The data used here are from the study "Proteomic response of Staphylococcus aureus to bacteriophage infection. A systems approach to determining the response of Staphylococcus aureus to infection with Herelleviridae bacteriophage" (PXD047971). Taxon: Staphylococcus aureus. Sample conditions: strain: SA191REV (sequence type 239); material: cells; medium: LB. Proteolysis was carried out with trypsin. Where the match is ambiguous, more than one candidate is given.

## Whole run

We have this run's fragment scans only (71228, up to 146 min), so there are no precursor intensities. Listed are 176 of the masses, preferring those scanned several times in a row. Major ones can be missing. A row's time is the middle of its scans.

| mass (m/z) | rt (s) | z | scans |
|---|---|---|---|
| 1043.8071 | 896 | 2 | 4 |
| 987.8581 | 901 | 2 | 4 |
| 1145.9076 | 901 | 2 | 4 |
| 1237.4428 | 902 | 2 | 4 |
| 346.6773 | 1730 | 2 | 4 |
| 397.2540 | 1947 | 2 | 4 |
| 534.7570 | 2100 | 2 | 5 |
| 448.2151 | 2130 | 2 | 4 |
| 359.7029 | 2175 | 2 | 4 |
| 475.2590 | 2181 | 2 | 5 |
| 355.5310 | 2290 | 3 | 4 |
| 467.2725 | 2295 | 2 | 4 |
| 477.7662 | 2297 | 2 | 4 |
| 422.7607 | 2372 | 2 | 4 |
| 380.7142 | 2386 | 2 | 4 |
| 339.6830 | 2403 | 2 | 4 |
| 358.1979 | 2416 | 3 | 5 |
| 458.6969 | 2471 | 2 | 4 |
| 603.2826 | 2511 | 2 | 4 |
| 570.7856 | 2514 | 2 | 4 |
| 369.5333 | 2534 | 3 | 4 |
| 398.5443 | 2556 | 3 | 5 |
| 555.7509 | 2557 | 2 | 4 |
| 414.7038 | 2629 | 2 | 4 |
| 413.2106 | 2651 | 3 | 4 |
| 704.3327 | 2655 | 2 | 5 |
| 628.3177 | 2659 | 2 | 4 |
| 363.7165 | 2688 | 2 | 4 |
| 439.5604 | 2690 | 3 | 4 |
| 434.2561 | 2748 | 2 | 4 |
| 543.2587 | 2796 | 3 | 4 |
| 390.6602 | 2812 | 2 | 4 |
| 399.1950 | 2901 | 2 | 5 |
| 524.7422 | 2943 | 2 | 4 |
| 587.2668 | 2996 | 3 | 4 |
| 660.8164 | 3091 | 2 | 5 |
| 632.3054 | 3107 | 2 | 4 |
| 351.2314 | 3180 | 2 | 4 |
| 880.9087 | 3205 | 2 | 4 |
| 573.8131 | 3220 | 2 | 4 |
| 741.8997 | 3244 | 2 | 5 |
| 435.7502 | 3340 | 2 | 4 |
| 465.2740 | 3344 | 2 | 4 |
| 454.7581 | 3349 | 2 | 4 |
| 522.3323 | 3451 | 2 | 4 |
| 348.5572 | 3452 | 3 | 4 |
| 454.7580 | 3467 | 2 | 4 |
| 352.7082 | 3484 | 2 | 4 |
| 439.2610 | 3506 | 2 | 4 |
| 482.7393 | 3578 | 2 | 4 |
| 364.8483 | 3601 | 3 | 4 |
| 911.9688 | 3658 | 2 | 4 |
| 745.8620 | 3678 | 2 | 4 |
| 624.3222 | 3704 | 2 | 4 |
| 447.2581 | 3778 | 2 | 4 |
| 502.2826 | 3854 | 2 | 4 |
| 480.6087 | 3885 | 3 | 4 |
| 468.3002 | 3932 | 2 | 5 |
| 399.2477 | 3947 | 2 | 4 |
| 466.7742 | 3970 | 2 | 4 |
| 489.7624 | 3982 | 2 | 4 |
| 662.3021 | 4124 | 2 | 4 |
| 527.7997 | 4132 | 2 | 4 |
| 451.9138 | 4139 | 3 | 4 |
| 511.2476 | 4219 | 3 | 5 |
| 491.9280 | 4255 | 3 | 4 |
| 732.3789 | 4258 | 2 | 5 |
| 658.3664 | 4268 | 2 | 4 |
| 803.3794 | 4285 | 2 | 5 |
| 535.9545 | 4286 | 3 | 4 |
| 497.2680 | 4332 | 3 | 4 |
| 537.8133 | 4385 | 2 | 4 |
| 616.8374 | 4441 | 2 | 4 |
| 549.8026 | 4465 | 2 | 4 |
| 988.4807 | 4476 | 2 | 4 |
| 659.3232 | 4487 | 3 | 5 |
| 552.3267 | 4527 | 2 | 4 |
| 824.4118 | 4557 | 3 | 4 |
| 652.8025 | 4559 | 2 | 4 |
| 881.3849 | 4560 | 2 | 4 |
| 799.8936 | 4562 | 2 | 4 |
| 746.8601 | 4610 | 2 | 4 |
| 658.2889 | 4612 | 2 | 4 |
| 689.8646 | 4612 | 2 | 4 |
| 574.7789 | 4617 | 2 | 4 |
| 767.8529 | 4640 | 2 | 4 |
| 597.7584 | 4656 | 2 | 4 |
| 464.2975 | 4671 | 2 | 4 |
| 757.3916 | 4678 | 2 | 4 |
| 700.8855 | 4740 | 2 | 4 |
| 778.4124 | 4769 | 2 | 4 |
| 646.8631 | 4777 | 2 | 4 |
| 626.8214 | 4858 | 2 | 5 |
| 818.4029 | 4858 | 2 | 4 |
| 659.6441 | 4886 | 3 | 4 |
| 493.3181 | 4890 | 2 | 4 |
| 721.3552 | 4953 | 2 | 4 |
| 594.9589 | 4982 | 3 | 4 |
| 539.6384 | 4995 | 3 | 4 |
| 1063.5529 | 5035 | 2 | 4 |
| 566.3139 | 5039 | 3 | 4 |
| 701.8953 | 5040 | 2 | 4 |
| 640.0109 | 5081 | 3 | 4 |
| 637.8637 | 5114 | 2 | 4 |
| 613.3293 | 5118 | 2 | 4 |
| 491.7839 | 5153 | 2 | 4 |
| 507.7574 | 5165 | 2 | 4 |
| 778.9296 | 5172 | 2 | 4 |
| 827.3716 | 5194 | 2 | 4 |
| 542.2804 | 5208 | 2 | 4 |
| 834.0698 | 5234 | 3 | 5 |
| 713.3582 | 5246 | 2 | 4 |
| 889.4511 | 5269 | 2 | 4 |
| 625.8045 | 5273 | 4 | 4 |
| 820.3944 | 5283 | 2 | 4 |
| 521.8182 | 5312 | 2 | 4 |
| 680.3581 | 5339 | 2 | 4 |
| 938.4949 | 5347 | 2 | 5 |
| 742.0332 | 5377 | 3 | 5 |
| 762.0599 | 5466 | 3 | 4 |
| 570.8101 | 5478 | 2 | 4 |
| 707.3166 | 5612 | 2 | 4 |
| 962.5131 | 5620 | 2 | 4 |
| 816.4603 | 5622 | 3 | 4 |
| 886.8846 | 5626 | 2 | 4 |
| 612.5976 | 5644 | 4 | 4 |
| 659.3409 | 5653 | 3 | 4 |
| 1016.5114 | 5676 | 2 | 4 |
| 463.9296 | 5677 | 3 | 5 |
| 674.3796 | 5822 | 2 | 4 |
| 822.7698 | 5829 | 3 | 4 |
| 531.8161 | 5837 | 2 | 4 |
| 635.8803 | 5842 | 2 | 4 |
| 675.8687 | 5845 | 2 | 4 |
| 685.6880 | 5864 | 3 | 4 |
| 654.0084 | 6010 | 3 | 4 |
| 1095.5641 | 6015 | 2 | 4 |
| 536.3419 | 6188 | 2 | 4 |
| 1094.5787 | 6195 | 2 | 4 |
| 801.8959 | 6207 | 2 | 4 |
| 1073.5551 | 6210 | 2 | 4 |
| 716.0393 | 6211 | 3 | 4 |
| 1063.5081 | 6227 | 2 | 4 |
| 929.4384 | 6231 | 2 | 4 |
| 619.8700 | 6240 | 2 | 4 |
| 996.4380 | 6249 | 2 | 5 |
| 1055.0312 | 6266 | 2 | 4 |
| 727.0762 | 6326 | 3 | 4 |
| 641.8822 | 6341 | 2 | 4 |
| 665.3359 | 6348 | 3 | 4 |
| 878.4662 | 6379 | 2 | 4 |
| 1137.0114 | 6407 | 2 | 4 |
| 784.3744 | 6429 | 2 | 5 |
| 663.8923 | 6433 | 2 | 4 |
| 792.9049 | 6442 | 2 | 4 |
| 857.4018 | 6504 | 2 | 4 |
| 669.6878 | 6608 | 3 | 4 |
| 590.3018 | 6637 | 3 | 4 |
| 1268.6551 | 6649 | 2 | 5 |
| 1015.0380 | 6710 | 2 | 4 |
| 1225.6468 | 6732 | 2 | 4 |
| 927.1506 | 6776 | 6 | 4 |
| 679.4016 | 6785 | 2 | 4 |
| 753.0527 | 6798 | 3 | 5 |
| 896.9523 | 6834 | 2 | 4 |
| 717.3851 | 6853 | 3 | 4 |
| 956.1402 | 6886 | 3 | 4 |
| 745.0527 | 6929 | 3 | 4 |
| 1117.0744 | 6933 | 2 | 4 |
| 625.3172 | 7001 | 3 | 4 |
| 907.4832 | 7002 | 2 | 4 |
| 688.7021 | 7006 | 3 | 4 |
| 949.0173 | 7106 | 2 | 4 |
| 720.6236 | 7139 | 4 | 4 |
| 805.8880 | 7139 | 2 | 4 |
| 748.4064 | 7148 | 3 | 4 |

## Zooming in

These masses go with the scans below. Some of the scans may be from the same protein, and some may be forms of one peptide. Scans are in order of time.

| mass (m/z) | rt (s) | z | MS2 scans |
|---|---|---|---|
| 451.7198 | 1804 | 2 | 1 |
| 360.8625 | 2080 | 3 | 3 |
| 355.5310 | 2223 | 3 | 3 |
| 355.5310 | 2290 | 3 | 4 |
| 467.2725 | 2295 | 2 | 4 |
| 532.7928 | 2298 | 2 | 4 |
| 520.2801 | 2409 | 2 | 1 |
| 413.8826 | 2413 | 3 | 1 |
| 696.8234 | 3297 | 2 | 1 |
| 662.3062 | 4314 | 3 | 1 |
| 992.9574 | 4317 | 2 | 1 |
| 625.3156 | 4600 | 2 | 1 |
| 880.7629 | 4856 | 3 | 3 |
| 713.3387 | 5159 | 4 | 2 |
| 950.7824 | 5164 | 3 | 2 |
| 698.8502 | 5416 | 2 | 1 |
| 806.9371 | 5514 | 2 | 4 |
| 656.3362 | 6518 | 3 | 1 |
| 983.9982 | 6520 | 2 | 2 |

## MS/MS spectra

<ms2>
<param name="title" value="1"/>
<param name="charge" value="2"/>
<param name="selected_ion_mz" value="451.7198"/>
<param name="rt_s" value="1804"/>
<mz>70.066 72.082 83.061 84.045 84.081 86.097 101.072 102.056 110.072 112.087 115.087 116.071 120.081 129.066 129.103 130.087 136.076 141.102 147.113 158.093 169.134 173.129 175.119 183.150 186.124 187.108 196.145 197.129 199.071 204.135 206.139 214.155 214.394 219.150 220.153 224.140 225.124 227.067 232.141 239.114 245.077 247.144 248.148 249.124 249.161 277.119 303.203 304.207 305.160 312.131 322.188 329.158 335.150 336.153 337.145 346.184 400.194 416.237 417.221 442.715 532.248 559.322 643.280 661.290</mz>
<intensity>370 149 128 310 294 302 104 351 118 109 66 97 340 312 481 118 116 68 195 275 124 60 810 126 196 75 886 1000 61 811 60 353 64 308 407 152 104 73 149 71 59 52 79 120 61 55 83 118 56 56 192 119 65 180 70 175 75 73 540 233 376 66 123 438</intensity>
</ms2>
Best hit: QIEDANGR
Estimated probability: 99%
Source protein: DEAD-box ATP-dependent RNA helicase CshA (cshA, Q99SH6)
Identified fragments:
  84.045 imm E-H2O
  86.097 imm L/I
  101.072 a1
  102.056 imm E
  112.087 imm R-NH3
  158.093 y1-NH3
  175.119 y1
  214.155 a2
  224.140 b2-H2O
  225.124 b2-NH3
  232.141 y2
  329.158 y3-NH3
  346.184 y3
  400.194 y4-NH3
  417.221 y4
  442.715 p-H2O 2+
  532.248 y5
  643.280 y6-H2O
  661.290 y6

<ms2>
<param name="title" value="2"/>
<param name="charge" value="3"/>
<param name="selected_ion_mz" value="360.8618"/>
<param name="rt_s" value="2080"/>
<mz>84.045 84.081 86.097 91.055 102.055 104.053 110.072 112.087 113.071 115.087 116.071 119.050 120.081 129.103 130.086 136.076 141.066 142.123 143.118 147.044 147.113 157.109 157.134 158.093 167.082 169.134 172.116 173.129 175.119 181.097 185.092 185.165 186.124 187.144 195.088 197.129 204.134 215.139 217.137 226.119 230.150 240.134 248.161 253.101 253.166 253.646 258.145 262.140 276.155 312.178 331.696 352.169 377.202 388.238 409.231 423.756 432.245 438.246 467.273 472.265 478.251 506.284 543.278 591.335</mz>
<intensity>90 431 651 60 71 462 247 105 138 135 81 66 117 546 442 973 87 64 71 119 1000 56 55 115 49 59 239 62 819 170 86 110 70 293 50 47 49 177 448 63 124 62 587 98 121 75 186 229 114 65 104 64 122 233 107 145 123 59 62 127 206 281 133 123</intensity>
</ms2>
Best hit: M(ox)SALRPPHR
Estimated probability: 99%
Source protein: DEAD-box ATP-dependent RNA helicase CshA (cshA, Q99SH6)
Identified fragments:
  86.097 imm L/I
  104.053 imm M
  110.072 imm H
  112.087 imm R-NH3
  157.109 y1-H2O
  158.093 y1-NH3
  175.119 y1
  253.646 y4 2+
  312.178 y2
  331.696 y5 2+
  388.238 y6 2+
  409.231 y3
  423.756 y7 2+
  467.273 y8 2+
  506.284 y4

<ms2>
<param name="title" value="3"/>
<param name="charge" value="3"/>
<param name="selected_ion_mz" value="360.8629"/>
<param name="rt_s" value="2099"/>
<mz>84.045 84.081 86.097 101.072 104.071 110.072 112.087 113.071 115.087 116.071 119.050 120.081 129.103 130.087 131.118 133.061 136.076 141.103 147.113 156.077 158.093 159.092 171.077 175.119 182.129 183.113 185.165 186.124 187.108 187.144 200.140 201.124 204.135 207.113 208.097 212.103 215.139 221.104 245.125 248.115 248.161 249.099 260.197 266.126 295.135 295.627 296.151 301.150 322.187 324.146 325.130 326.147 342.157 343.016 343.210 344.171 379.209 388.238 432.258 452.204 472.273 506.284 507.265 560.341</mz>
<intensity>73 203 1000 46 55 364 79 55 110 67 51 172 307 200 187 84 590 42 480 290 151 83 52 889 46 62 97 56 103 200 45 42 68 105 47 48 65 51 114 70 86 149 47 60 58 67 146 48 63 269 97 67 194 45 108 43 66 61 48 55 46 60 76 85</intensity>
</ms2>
Same precursor as scan 2 and at about the same time. The peaks in common include scan 2's y1, y4 and y6 2+.
Best hit: M(ox)SALRPPHR
Estimated probability: 90%
Source protein: DEAD-box ATP-dependent RNA helicase CshA (cshA, Q99SH6)
Identified fragments:
  86.097 imm L/I
  110.072 imm H
  112.087 imm R-NH3
  158.093 y1-NH3
  171.077 b2-CH4SO
  175.119 y1
  388.238 y6 2+
  506.284 y4

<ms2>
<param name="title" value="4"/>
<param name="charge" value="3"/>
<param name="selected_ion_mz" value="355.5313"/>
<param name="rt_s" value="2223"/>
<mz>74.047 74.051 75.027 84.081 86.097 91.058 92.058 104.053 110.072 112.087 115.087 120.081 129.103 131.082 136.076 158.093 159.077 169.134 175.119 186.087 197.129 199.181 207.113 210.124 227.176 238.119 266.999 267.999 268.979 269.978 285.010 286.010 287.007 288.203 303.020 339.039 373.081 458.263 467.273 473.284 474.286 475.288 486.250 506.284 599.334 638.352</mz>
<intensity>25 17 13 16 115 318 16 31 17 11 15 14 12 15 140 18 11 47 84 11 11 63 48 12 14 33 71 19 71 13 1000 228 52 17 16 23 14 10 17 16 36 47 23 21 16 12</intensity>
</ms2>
Relative to scan 2, this peptide measures about 15.99 Da lighter. Shared peaks include scan 2's y1, y4 and y8 2+.
Best hit: MSALRPPHR
Estimated probability: 90%
Source protein: DEAD-box ATP-dependent RNA helicase CshA (cshA, Q99SH6)
Identified fragments:
  86.097 imm L/I
  104.053 imm M
  110.072 imm H
  112.087 imm R-NH3
  158.093 y1-NH3
  175.119 y1
  458.263 y8-H2O 2+
  467.273 y8 2+
  506.284 y4
  638.352 b6-H2O

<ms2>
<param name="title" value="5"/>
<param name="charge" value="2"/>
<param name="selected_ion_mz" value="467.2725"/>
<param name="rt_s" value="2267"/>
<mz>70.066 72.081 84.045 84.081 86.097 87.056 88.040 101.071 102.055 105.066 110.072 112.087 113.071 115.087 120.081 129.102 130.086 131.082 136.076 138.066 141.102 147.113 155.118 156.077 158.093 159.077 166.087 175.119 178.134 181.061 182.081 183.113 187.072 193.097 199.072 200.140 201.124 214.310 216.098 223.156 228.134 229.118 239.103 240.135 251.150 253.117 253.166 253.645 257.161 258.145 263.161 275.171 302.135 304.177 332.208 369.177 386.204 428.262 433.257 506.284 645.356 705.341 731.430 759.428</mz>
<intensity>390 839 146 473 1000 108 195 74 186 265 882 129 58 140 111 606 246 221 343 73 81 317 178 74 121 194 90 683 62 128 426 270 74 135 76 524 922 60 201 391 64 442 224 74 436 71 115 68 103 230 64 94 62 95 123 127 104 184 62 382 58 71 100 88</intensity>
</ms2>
Compared with scan 2, this peptide measures about 147.03 Da lighter. The peaks in common include that scan's y1, y4 and y4 2+.
Best hit: SALRPPHR
Estimated probability: 85%
Could also be: something unlisted 15%
Source protein: DEAD-box ATP-dependent RNA helicase CshA (cshA, Q99SH6)
Identified fragments:
  70.066 imm P
  86.097 imm L/I
  110.072 imm H
  112.087 imm R-NH3
  131.082 a2
  158.093 y1-NH3
  159.077 b2
  175.119 y1
  253.645 y4 2+
  263.161 b5 2+
  428.262 b4
  506.284 y4
  645.356 y5-NH3
  731.430 a7
  759.428 b7

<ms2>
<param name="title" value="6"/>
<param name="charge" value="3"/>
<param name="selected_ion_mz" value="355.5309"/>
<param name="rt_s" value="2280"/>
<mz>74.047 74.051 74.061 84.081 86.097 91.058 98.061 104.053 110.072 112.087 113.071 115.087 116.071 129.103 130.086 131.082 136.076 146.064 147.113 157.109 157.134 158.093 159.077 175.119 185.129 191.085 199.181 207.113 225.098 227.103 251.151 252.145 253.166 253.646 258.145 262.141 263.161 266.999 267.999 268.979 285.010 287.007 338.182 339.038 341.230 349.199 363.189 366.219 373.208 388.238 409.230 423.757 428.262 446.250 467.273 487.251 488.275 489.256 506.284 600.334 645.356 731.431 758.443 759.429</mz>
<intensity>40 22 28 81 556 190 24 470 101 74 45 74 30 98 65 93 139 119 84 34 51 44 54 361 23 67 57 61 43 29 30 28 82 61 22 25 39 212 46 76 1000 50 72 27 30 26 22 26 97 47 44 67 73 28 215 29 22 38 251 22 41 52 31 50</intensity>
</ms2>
Same precursor as scan 4. Shared peaks include that scan's y1, y4 and y8 2+.
Best hit: MSALRPPHR
Estimated probability: 99%
Source protein: DEAD-box ATP-dependent RNA helicase CshA (cshA, Q99SH6)
Identified fragments:
  86.097 imm L/I
  104.053 imm M
  110.072 imm H
  112.087 imm R-NH3
  157.109 y1-H2O
  158.093 y1-NH3
  175.119 y1
  191.085 a2
  253.646 y4 2+
  341.230 ALR internal
  388.238 y6 2+
  409.230 y3
  423.757 y7 2+
  428.262 SALR internal
  467.273 y8 2+
  488.275 y4-H2O
  489.256 y4-NH3
  506.284 y4
  645.356 y5-NH3
  758.443 y6-NH3

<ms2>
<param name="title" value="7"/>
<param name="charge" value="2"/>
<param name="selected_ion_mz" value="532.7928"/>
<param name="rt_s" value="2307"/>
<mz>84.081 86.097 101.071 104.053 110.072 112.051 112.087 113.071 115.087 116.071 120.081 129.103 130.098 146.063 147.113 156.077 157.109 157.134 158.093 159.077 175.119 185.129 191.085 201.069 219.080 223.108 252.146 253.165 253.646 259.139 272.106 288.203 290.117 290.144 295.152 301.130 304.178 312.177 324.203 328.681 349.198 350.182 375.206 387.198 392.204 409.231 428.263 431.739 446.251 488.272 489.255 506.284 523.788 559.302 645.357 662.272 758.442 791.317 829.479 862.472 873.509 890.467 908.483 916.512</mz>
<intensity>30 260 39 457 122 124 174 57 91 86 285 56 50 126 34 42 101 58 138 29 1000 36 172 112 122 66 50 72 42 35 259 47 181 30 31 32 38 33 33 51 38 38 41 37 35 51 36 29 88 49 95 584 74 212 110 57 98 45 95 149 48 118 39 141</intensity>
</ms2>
Same neutral mass as scan 6, at another charge and at about the same time. Shared peaks include scan 6's y1, y3, y4 and y4 2+.
Best hit: MSALRPPHR
Estimated probability: 99%
Source protein: DEAD-box ATP-dependent RNA helicase CshA (cshA, Q99SH6)
Identified fragments:
  86.097 imm L/I
  104.053 imm M
  110.072 imm H
  112.087 imm R-NH3
  157.109 y1-H2O
  157.134 AL-CO internal
  158.093 y1-NH3
  159.077 SA internal
  175.119 y1
  185.129 AL internal
  191.085 a2
  201.069 b2-H2O
  219.080 b2
  253.646 y4 2+
  272.106 b3-H2O
  290.117 b3
  295.152 y2-NH3
  312.177 y2
  328.681 b6 2+
  392.204 y3-NH3
  409.231 y3
  428.263 SALR internal
  488.272 y4-H2O
  489.255 y4-NH3
  506.284 y4
  523.788 p-H2O 2+
  559.302 b5
  645.357 y5-NH3
  758.442 y6-NH3
  829.479 y7-NH3
  862.472 a8
  890.467 b8
  916.512 y8-NH3

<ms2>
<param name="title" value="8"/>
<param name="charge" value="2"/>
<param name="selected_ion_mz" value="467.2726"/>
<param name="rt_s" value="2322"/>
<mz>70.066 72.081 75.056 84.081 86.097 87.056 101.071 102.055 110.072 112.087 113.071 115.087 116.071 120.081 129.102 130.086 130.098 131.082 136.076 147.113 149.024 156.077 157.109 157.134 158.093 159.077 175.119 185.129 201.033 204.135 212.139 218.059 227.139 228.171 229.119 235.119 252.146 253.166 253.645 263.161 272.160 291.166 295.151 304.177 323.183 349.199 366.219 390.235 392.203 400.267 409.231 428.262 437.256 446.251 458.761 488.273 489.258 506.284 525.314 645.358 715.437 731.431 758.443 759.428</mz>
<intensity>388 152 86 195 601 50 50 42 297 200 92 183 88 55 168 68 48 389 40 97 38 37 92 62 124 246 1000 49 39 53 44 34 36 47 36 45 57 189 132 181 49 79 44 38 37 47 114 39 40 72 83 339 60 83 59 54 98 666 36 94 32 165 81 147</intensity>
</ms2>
Same precursor as scan 5. Shared peaks include that scan's b2, b4, b5 2+, b7, y1, y4 and y4 2+.
Best hit: SALRPPHR
Estimated probability: 95%
Source protein: DEAD-box ATP-dependent RNA helicase CshA (cshA, Q99SH6)
Identified fragments:
  70.066 imm P
  86.097 imm L/I
  110.072 imm H
  112.087 imm R-NH3
  131.082 a2
  157.109 y1-H2O
  157.134 AL-CO internal
  158.093 y1-NH3
  159.077 b2
  175.119 y1
  185.129 AL internal
  235.119 PH internal
  253.645 y4 2+
  263.161 b5 2+
  272.160 b3
  295.151 y2-NH3
  323.183 y5-NH3 2+
  392.203 y3-NH3
  400.267 a4
  409.231 y3
  428.262 b4
  458.761 p-NH3 2+
  488.273 y4-H2O
  489.258 y4-NH3
  506.284 y4
  525.314 b5
  645.358 y5-NH3
  731.431 a7
  758.443 y6-NH3
  759.428 b7

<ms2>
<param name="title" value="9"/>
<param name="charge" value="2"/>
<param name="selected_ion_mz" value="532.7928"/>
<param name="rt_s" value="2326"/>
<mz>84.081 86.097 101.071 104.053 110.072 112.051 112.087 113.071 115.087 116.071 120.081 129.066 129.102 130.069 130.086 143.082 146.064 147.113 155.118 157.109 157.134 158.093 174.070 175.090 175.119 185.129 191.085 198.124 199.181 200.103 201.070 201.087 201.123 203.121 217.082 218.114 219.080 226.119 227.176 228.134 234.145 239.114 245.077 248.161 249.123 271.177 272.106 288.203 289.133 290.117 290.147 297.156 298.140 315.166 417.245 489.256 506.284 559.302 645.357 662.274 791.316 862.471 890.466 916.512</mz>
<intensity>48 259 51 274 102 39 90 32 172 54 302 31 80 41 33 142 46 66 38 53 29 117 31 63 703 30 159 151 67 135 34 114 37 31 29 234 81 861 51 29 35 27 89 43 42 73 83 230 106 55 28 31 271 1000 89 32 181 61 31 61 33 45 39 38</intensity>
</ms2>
The same precursor as scan 7 and at about the same time. Shared peaks include scan 7's b2, b3, b5, b8, y1 and y4.
Best hit: MSALRPPHR
Estimated probability: 90%
Source protein: DEAD-box ATP-dependent RNA helicase CshA (cshA, Q99SH6)
Identified fragments:
  86.097 imm L/I
  104.053 imm M
  110.072 imm H
  112.087 imm R-NH3
  157.109 y1-H2O
  158.093 y1-NH3
  175.119 y1
  191.085 a2
  201.070 b2-H2O
  219.080 b2
  272.106 b3-H2O
  290.117 b3
  489.256 y4-NH3
  506.284 y4
  559.302 b5
  645.357 y5-NH3
  862.471 a8
  890.466 b8
  916.512 y8-NH3

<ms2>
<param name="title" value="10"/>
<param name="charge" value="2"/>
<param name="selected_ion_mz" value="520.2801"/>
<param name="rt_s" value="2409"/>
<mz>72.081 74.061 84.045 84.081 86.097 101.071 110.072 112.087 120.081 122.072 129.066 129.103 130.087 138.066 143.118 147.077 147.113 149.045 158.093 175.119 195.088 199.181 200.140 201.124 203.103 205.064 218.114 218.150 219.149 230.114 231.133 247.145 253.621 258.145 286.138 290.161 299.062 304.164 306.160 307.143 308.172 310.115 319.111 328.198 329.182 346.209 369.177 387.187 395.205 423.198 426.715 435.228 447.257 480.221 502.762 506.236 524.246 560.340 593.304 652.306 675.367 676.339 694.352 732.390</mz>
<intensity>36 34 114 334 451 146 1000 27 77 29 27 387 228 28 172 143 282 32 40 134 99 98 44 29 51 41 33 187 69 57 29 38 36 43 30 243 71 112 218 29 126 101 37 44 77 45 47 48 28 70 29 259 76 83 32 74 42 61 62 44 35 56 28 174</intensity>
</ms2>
Best hit: GLHGDITQAK
Estimated probability: 99%
Source protein: DEAD-box ATP-dependent RNA helicase CshA (cshA, Q99SH6)
Identified fragments:
  74.061 imm T
  84.045 imm Q-NH3
  84.081 imm K-NH3
  86.097 imm L/I
  101.071 imm Q
  110.072 imm H
  129.103 y1-H2O
  130.087 y1-NH3
  143.118 a2
  147.113 y1
  195.088 HG internal
  200.140 y2-H2O
  201.124 y2-NH3
  218.150 y2
  230.114 TQ internal
  286.138 GDI internal
  290.161 b3-H2O
  308.172 b3
  310.115 HGD internal
  328.198 y3-H2O
  329.182 y3-NH3
  346.209 y3
  387.187 GDIT internal
  423.198 LHGD internal
  426.715 y8-NH3 2+
  435.228 y8 2+
  447.257 y4
  480.221 b5
  560.340 y5
  593.304 b6
  675.367 y6
  676.339 b7-H2O
  694.352 b7
  732.390 y7

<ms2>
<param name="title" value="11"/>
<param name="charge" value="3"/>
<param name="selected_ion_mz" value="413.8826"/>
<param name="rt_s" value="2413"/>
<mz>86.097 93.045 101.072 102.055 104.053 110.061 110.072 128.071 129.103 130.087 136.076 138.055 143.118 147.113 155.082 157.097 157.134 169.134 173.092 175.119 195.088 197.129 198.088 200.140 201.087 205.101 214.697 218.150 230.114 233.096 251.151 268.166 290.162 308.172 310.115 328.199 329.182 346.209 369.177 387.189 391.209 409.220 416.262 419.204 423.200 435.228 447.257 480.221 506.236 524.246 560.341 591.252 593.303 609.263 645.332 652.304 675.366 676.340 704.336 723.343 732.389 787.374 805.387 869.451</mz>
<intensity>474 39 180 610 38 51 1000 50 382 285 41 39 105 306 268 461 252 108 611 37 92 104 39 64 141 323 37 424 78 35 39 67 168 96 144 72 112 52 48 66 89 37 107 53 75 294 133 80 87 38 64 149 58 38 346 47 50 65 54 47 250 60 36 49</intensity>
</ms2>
Compared with scan 10, this peptide measures about 200.08 Da heavier. Shared peaks include that scan's y1, y2, y3, y4, y5, y6, y7 and y8 2+.
Best hit: AEGLHGDITQAK
Estimated probability: 99%
Source protein: DEAD-box ATP-dependent RNA helicase CshA (cshA, Q99SH6)
Identified fragments:
  86.097 imm L/I
  101.072 imm Q
  102.055 imm E
  110.072 imm H
  129.103 y1-H2O
  130.087 y1-NH3
  147.113 y1
  173.092 a2
  195.088 HG internal
  200.140 y2-H2O
  201.087 b2
  218.150 y2
  230.114 a3
  251.151 LH internal
  308.172 GLH internal
  310.115 HGD internal
  328.199 y3-H2O
  329.182 y3-NH3
  346.209 y3
  387.189 GDIT internal
  423.200 LHGD internal
  435.228 y8 2+
  447.257 y4
  560.341 y5
  675.366 y6
  732.389 y7
  869.451 y8

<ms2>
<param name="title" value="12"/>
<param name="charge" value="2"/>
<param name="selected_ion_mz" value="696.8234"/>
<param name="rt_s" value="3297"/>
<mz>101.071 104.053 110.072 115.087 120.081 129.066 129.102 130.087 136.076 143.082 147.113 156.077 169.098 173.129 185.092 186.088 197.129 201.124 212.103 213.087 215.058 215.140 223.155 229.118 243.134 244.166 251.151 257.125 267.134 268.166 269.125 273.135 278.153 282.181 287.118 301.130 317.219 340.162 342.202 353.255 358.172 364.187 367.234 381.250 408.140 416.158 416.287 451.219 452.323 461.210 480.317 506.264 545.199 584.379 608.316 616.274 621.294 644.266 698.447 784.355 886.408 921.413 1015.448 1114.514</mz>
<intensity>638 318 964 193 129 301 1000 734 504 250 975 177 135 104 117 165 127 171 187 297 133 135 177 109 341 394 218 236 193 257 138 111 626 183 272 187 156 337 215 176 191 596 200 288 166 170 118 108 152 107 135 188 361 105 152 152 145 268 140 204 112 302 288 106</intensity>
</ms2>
Best hit: AAAGGYGAHMDIMK
Estimated probability: 25%
Could also be: something unlisted 75%
Source protein: PTS system lactose-specific EIICB component (lacE, P11162), if the peptide is right
Identified fragments:
  104.053 imm M
  110.072 imm H
  115.087 a2
  129.102 y1-H2O
  130.087 y1-NH3
  136.076 imm Y
  143.082 b2
  147.113 y1
  186.088 AGG internal
  257.125 AAGG internal
  278.153 y2
  506.264 y4

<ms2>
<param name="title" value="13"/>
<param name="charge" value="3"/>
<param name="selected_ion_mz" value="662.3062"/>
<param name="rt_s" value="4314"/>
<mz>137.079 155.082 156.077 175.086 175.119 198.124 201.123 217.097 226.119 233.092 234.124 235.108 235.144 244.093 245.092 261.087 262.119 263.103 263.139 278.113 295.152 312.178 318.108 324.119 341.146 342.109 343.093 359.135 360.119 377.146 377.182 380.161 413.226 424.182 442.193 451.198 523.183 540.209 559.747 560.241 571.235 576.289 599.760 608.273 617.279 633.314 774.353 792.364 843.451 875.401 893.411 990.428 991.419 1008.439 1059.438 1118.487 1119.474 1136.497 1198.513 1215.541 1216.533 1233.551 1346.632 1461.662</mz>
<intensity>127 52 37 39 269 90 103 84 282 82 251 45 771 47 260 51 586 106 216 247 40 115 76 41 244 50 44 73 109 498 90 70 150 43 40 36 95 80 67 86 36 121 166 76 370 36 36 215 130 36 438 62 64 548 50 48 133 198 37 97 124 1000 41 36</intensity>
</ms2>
Best hit: VYNFDIPQDTESYTHR
Estimated probability: 99%
Source protein: DEAD-box ATP-dependent RNA helicase CshA (cshA, Q99SH6)
Identified fragments:
  175.119 y1
  198.124 PQ-CO internal
  226.119 PQ internal
  234.124 NF-CO internal
  235.108 FD-CO internal
  235.144 a2
  244.093 QD internal
  262.119 NF internal
  263.103 FD internal
  263.139 b2
  278.113 YN internal
  295.152 y2-NH3
  312.178 y2
  341.146 PQD internal
  377.146 NFD internal
  377.182 b3
  413.226 y3
  442.193 PQDT internal
  540.209 YNFD internal
  559.747 y9-H2O 2+
  560.241 y9-NH3 2+
  571.235 PQDTE internal
  576.289 y4
  608.273 y10-H2O 2+
  617.279 y10 2+
  774.353 y6-H2O
  792.364 y6
  875.401 y7-H2O
  893.411 y7
  990.428 y8-H2O
  991.419 y8-NH3
  1008.439 y8
  1118.487 y9-H2O
  1119.474 y9-NH3
  1136.497 y9
  1215.541 y10-H2O
  1216.533 y10-NH3
  1233.551 y10
  1346.632 y11
  1461.662 y12

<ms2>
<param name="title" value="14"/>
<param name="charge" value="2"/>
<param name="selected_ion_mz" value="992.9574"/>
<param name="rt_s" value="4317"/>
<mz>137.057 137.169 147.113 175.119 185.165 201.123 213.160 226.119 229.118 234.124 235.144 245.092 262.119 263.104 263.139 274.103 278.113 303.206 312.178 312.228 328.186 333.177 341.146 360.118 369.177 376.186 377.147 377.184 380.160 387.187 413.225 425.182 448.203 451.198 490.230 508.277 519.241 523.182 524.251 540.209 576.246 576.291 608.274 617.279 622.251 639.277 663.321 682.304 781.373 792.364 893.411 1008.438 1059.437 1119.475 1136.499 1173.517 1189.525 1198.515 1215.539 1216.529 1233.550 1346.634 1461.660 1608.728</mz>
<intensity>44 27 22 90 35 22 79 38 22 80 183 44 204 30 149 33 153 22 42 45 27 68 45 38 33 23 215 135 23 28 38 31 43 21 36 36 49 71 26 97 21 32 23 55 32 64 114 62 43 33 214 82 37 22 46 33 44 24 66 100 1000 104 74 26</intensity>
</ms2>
The same neutral mass as scan 13, in a different charge state and at about the same time. Shared peaks include that scan's y6, y7, y8, y9, y10, y10 2+, y11 and y12.
Best hit: VYNFDIPQDTESYTHR
Estimated probability: 99%
Source protein: DEAD-box ATP-dependent RNA helicase CshA (cshA, Q99SH6)
Identified fragments:
  175.119 y1
  201.123 DI-CO internal
  226.119 PQ internal
  229.118 DI internal
  234.124 NF-CO internal
  235.144 a2
  262.119 NF internal
  263.104 FD internal
  263.139 b2
  278.113 YN internal
  312.178 y2
  341.146 PQD internal
  376.186 FDI internal
  377.147 NFD internal
  377.184 b3
  413.225 y3
  425.182 YNF internal
  490.230 NFDI internal
  524.251 b4
  540.209 YNFD internal
  576.291 y4
  608.274 y10-H2O 2+
  617.279 y10 2+
  622.251 b5-NH3
  639.277 b5
  663.321 y5
  792.364 y6
  893.411 y7
  1008.438 y8
  1119.475 y9-NH3
  1136.499 y9
  1215.539 y10-H2O
  1216.529 y10-NH3
  1233.550 y10
  1346.634 y11
  1461.660 y12
  1608.728 y13

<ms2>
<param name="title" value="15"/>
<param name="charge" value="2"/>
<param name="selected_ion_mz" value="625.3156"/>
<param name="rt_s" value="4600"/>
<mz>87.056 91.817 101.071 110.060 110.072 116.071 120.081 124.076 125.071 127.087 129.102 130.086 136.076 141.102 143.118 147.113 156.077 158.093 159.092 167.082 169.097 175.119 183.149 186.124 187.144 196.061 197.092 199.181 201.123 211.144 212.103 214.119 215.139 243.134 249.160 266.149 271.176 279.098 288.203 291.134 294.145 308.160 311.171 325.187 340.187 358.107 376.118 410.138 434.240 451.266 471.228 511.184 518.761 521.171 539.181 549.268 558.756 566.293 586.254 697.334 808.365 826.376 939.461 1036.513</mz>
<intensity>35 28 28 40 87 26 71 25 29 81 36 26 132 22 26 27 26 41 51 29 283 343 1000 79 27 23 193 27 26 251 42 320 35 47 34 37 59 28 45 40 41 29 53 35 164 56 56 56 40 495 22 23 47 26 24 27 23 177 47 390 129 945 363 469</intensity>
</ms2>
Best hit: VNPIEMDYIR
Estimated probability: 99%
Source protein: DEAD-box ATP-dependent RNA helicase CshA (cshA, Q99SH6)
Identified fragments:
  87.056 imm N
  136.076 imm Y
  158.093 y1-NH3
  175.119 y1
  183.149 PI-CO internal
  186.124 a2
  197.092 b2-NH3
  211.144 PI internal
  212.103 NP internal
  214.119 b2
  215.139 IE-CO internal
  243.134 IE internal
  271.176 y2-NH3
  279.098 DY internal
  288.203 y2
  294.145 b3-NH3
  311.171 b3
  325.187 NPI internal
  340.187 PIE internal
  358.107 EMD-H2O internal
  376.118 EMD internal
  410.138 MDY internal
  434.240 y3-NH3
  451.266 y3
  471.228 PIEM internal
  518.761 y8 2+
  539.181 EMDY internal
  549.268 y4-NH3
  566.293 y4
  586.254 PIEMD internal
  697.334 y5
  808.365 y6-H2O
  826.376 y6
  939.461 y7
  1036.513 y8

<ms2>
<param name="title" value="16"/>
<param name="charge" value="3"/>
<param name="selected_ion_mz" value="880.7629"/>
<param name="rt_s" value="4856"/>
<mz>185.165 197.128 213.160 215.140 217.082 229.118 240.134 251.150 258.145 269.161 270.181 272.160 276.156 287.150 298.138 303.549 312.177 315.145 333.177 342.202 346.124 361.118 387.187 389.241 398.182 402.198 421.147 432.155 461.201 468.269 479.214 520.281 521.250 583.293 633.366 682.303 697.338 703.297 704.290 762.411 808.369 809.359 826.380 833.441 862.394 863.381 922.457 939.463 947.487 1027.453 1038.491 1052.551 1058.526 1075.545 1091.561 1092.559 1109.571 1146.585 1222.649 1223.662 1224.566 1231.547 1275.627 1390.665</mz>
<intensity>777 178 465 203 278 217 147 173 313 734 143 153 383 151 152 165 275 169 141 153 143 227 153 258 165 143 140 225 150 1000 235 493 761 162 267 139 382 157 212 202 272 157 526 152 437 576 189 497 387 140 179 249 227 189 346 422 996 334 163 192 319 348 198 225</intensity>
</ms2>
Best hit: none found

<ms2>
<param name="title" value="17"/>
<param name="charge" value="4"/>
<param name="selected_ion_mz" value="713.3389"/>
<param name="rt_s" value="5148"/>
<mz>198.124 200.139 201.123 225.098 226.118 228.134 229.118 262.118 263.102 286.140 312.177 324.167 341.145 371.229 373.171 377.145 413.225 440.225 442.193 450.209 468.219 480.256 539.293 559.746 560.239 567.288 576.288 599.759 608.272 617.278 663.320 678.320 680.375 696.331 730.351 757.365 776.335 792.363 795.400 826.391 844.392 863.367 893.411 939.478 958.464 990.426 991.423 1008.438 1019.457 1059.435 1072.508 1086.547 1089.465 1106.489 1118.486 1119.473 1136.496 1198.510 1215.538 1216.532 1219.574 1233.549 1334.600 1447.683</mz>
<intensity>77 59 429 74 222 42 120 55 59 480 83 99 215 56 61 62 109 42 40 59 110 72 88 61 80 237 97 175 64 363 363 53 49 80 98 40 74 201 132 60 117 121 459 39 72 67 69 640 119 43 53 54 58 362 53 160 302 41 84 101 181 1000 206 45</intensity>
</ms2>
Compared with scan 14, this peptide measures about 865.43 Da heavier. The peaks in common include that scan's y4, y5, y6, y7, y8, y9, y10 and y10 2+.
Best hit: GLDISGVSHVYNFDIPQDTESYTHR
Estimated probability: 90%
Source protein: DEAD-box ATP-dependent RNA helicase CshA (cshA, Q99SH6)
Identified fragments:
  198.124 PQ-CO internal
  201.123 IS internal
  225.098 SH internal
  226.118 PQ internal
  229.118 LD internal
  262.118 NF internal
  263.102 FD internal
  286.140 b3
  312.177 y2
  324.167 VSH internal
  341.145 PQD internal
  373.171 DISG internal
  377.145 NFD internal
  413.225 y3
  442.193 PQDT internal
  559.746 y9-H2O 2+
  560.239 y9-NH3 2+
  576.288 y4
  608.272 y10-H2O 2+
  617.278 y10 2+
  663.320 y5
  792.363 y6
  893.411 y7
  990.426 y8-H2O
  991.423 y8-H2O isotope
  1008.438 y8
  1118.486 y9-H2O
  1119.473 y9-NH3
  1136.496 y9
  1215.538 y10-H2O
  1216.532 y10-NH3
  1233.549 y10

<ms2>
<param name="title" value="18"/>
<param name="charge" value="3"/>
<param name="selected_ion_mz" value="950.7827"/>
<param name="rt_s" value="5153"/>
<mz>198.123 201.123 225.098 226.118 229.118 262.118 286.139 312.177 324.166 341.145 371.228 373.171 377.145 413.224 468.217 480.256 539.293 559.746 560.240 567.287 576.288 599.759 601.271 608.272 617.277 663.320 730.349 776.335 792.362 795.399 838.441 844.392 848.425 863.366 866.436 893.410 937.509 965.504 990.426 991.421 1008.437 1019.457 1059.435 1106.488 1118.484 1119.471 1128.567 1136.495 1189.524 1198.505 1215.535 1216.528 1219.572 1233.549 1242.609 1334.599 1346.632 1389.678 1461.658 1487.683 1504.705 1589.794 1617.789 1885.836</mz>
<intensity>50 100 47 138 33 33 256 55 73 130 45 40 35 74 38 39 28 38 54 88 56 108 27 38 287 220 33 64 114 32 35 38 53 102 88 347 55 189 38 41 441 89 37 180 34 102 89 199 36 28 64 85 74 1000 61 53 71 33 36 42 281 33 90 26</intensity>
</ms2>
Same neutral mass as scan 17, at another charge and at about the same time. The peaks in common include that scan's y4, y5, y6, y7, y8, y9, y10 and y10 2+.
Best hit: GLDISGVSHVYNFDIPQDTESYTHR
Estimated probability: 99%
Source protein: DEAD-box ATP-dependent RNA helicase CshA (cshA, Q99SH6)
Identified fragments:
  198.123 PQ-CO internal
  201.123 IS internal
  225.098 SH internal
  226.118 PQ internal
  229.118 LD internal
  262.118 NF internal
  286.139 b3
  312.177 y2
  324.166 VSH internal
  341.145 PQD internal
  373.171 DISG internal
  377.145 NFD internal
  413.224 y3
  559.746 y9-H2O 2+
  560.240 y9-NH3 2+
  576.288 y4
  608.272 y10-H2O 2+
  617.277 y10 2+
  663.320 y5
  792.362 y6
  838.441 a9
  848.425 b9-H2O
  866.436 b9
  893.410 y7
  937.509 a10
  965.504 b10
  990.426 y8-H2O
  991.421 y8-H2O isotope
  1008.437 y8
  1118.484 y9-H2O
  1119.471 y9-NH3
  1128.567 b11
  1136.495 y9
  1215.535 y10-H2O
  1216.528 y10-NH3
  1233.549 y10
  1242.609 b12
  1346.632 y11
  1389.678 b13
  1461.658 y12
  1487.683 b14-NH3
  1504.705 b14
  1589.794 a15
  1617.789 b15
  1885.836 y15

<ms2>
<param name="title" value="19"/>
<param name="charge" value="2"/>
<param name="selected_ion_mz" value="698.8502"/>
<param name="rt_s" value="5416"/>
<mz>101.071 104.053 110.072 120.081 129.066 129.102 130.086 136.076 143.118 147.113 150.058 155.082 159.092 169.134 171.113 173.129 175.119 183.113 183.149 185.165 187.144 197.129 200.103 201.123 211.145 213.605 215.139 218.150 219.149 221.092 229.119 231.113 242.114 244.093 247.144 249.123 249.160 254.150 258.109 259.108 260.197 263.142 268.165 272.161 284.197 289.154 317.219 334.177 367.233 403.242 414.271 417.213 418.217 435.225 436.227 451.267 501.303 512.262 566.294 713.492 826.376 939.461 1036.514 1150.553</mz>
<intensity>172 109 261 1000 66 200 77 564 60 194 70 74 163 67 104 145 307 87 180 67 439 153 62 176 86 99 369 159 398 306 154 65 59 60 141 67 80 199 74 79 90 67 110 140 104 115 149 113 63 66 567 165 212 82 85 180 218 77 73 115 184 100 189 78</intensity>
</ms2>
Against scan 15, the neutral mass is about 147.07 Da heavier. The peaks in common include that scan's y1, y3, y4, y6, y7 and y8.
Best hit: FVNPIEMDYIR
Estimated probability: 95%
Source protein: DEAD-box ATP-dependent RNA helicase CshA (cshA, Q99SH6)
Identified fragments:
  104.053 imm M
  120.081 imm F
  136.076 imm Y
  175.119 y1
  219.149 a2
  247.144 b2
  451.267 y3
  566.294 y4
  826.376 y6
  939.461 y7
  1036.514 y8
  1150.553 y9

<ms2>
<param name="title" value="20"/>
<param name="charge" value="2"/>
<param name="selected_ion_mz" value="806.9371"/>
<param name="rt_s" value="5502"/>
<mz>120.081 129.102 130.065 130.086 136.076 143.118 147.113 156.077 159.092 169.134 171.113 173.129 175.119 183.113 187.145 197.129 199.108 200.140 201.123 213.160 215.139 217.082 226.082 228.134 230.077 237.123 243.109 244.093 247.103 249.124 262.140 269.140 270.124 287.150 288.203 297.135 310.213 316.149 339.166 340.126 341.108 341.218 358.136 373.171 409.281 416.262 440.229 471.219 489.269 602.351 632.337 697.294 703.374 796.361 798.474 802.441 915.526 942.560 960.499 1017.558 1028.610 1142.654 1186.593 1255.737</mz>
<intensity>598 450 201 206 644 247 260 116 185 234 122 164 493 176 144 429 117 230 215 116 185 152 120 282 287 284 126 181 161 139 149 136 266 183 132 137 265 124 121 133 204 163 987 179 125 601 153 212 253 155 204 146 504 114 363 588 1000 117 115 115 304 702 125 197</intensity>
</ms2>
Best hit: NDQINILVATDVAAR
Estimated probability: 99%
Source protein: DEAD-box ATP-dependent RNA helicase CshA (cshA, Q99SH6)
Identified fragments:
  175.119 y1
  230.077 b2
  316.149 TDV internal
  340.126 b3-H2O
  341.108 b3-NH3
  341.218 INI internal
  358.136 b3
  416.262 y4
  471.219 b4
  632.337 y6
  703.374 y7
  802.441 y8
  915.526 y9
  1028.610 y10
  1142.654 y11
  1255.737 y12

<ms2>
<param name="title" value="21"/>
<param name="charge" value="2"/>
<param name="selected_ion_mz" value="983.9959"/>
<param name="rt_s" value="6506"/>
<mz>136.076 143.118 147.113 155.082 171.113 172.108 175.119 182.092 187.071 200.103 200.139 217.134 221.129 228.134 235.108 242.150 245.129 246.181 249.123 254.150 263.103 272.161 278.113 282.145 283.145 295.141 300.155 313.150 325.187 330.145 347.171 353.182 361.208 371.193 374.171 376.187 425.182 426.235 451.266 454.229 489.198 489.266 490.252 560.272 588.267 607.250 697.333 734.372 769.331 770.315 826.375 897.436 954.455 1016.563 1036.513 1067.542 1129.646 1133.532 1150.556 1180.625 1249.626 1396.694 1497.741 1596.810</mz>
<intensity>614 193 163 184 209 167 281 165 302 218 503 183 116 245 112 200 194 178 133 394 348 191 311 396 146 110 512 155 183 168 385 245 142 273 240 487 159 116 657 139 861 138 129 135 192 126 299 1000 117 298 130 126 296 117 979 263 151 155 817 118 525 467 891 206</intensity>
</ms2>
Relative to scan 19, this peptide measures about 570.29 Da heavier. The peaks in common include that scan's y1, y3, y6, y8 and y9.
Best hit: EGIAVTFVNPIEMDYIR
Estimated probability: 90%
Source protein: DEAD-box ATP-dependent RNA helicase CshA (cshA, Q99SH6)
Identified fragments:
  136.076 imm Y
  143.118 GI-CO internal
  171.113 GI internal
  175.119 y1
  187.071 b2
  221.129 TF-CO internal
  242.150 GIA internal
  249.123 TF internal
  272.161 a3
  282.145 b3-H2O
  300.155 b3
  325.187 NPI internal
  353.182 b4-H2O
  371.193 b4
  451.266 y3
  454.229 NPIE internal
  489.198 IEMD internal
  697.333 y5
  826.375 y6
  1036.513 y8
  1133.532 y9-NH3
  1150.556 y9
  1249.626 y10
  1396.694 y11
  1497.741 y12
  1596.810 y13

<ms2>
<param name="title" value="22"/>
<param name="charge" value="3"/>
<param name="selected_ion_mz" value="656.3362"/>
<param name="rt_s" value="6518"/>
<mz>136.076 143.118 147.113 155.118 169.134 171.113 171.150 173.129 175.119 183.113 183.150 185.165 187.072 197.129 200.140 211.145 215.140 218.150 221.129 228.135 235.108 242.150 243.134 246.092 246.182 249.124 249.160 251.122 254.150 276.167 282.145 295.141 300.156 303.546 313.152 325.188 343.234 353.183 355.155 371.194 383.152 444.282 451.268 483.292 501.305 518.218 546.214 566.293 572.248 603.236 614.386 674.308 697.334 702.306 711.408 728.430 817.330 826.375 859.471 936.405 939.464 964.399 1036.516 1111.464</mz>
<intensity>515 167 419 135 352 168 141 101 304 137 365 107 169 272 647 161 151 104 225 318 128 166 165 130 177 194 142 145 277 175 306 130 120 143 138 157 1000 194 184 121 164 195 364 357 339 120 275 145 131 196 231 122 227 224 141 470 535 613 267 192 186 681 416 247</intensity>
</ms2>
The same neutral mass as scan 21, at another charge and at about the same time. The peaks in common include that scan's b2, b3, b4, y1, y3, y5, y6 and y8.
Best hit: EGIAVTFVNPIEMDYIR
Estimated probability: 99%
Source protein: DEAD-box ATP-dependent RNA helicase CshA (cshA, Q99SH6)
Identified fragments:
  136.076 imm Y
  175.119 y1
  187.072 b2
  242.150 GIA internal
  282.145 b3-H2O
  300.156 b3
  325.188 NPI internal
  353.183 b4-H2O
  371.194 b4
  451.268 y3
  566.293 y4
  697.334 y5
  826.375 y6
  939.464 y7
  1036.516 y8

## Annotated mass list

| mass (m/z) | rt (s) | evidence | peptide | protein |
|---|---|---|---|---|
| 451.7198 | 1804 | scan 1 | QIEDANGR | cshA |
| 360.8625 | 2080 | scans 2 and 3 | M(ox)SALRPPHR | cshA |
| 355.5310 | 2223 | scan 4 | MSALRPPHR | cshA |
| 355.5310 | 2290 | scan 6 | MSALRPPHR | cshA |
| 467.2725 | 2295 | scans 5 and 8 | SALRPPHR | cshA |
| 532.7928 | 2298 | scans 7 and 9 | MSALRPPHR | cshA |
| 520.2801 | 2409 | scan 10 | GLHGDITQAK | cshA |
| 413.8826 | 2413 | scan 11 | AEGLHGDITQAK | cshA |
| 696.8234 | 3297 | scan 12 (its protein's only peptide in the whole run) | AAAGGYGAHMDIMK (only a guess) | lacE, if the peptide is right (rests on one peptide) |
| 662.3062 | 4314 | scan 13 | VYNFDIPQDTESYTHR | cshA |
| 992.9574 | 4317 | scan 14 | VYNFDIPQDTESYTHR | cshA |
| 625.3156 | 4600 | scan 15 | VNPIEMDYIR | cshA |
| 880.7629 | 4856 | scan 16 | no label | - |
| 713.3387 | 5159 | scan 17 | GLDISGVSHVYNFDIPQDTESYTHR | cshA |
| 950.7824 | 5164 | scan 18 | GLDISGVSHVYNFDIPQDTESYTHR | cshA |
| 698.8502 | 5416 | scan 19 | FVNPIEMDYIR | cshA |
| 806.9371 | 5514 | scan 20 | NDQINILVATDVAAR | cshA |
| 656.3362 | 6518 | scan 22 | EGIAVTFVNPIEMDYIR | cshA |
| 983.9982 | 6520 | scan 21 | EGIAVTFVNPIEMDYIR | cshA |

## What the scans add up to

- Scans 1, 2, 3, 4, 5, 6, 7, 8, 9, 10, 11, 13, 14, 15, 17, 18, 19, 20, 21 and 22: 11 peptides of DEAD-box ATP-dependent RNA helicase CshA (cshA, Q99SH6). These scans cover residues 267-278, 288-327, 337-361 and 363-371 of its 506 residues.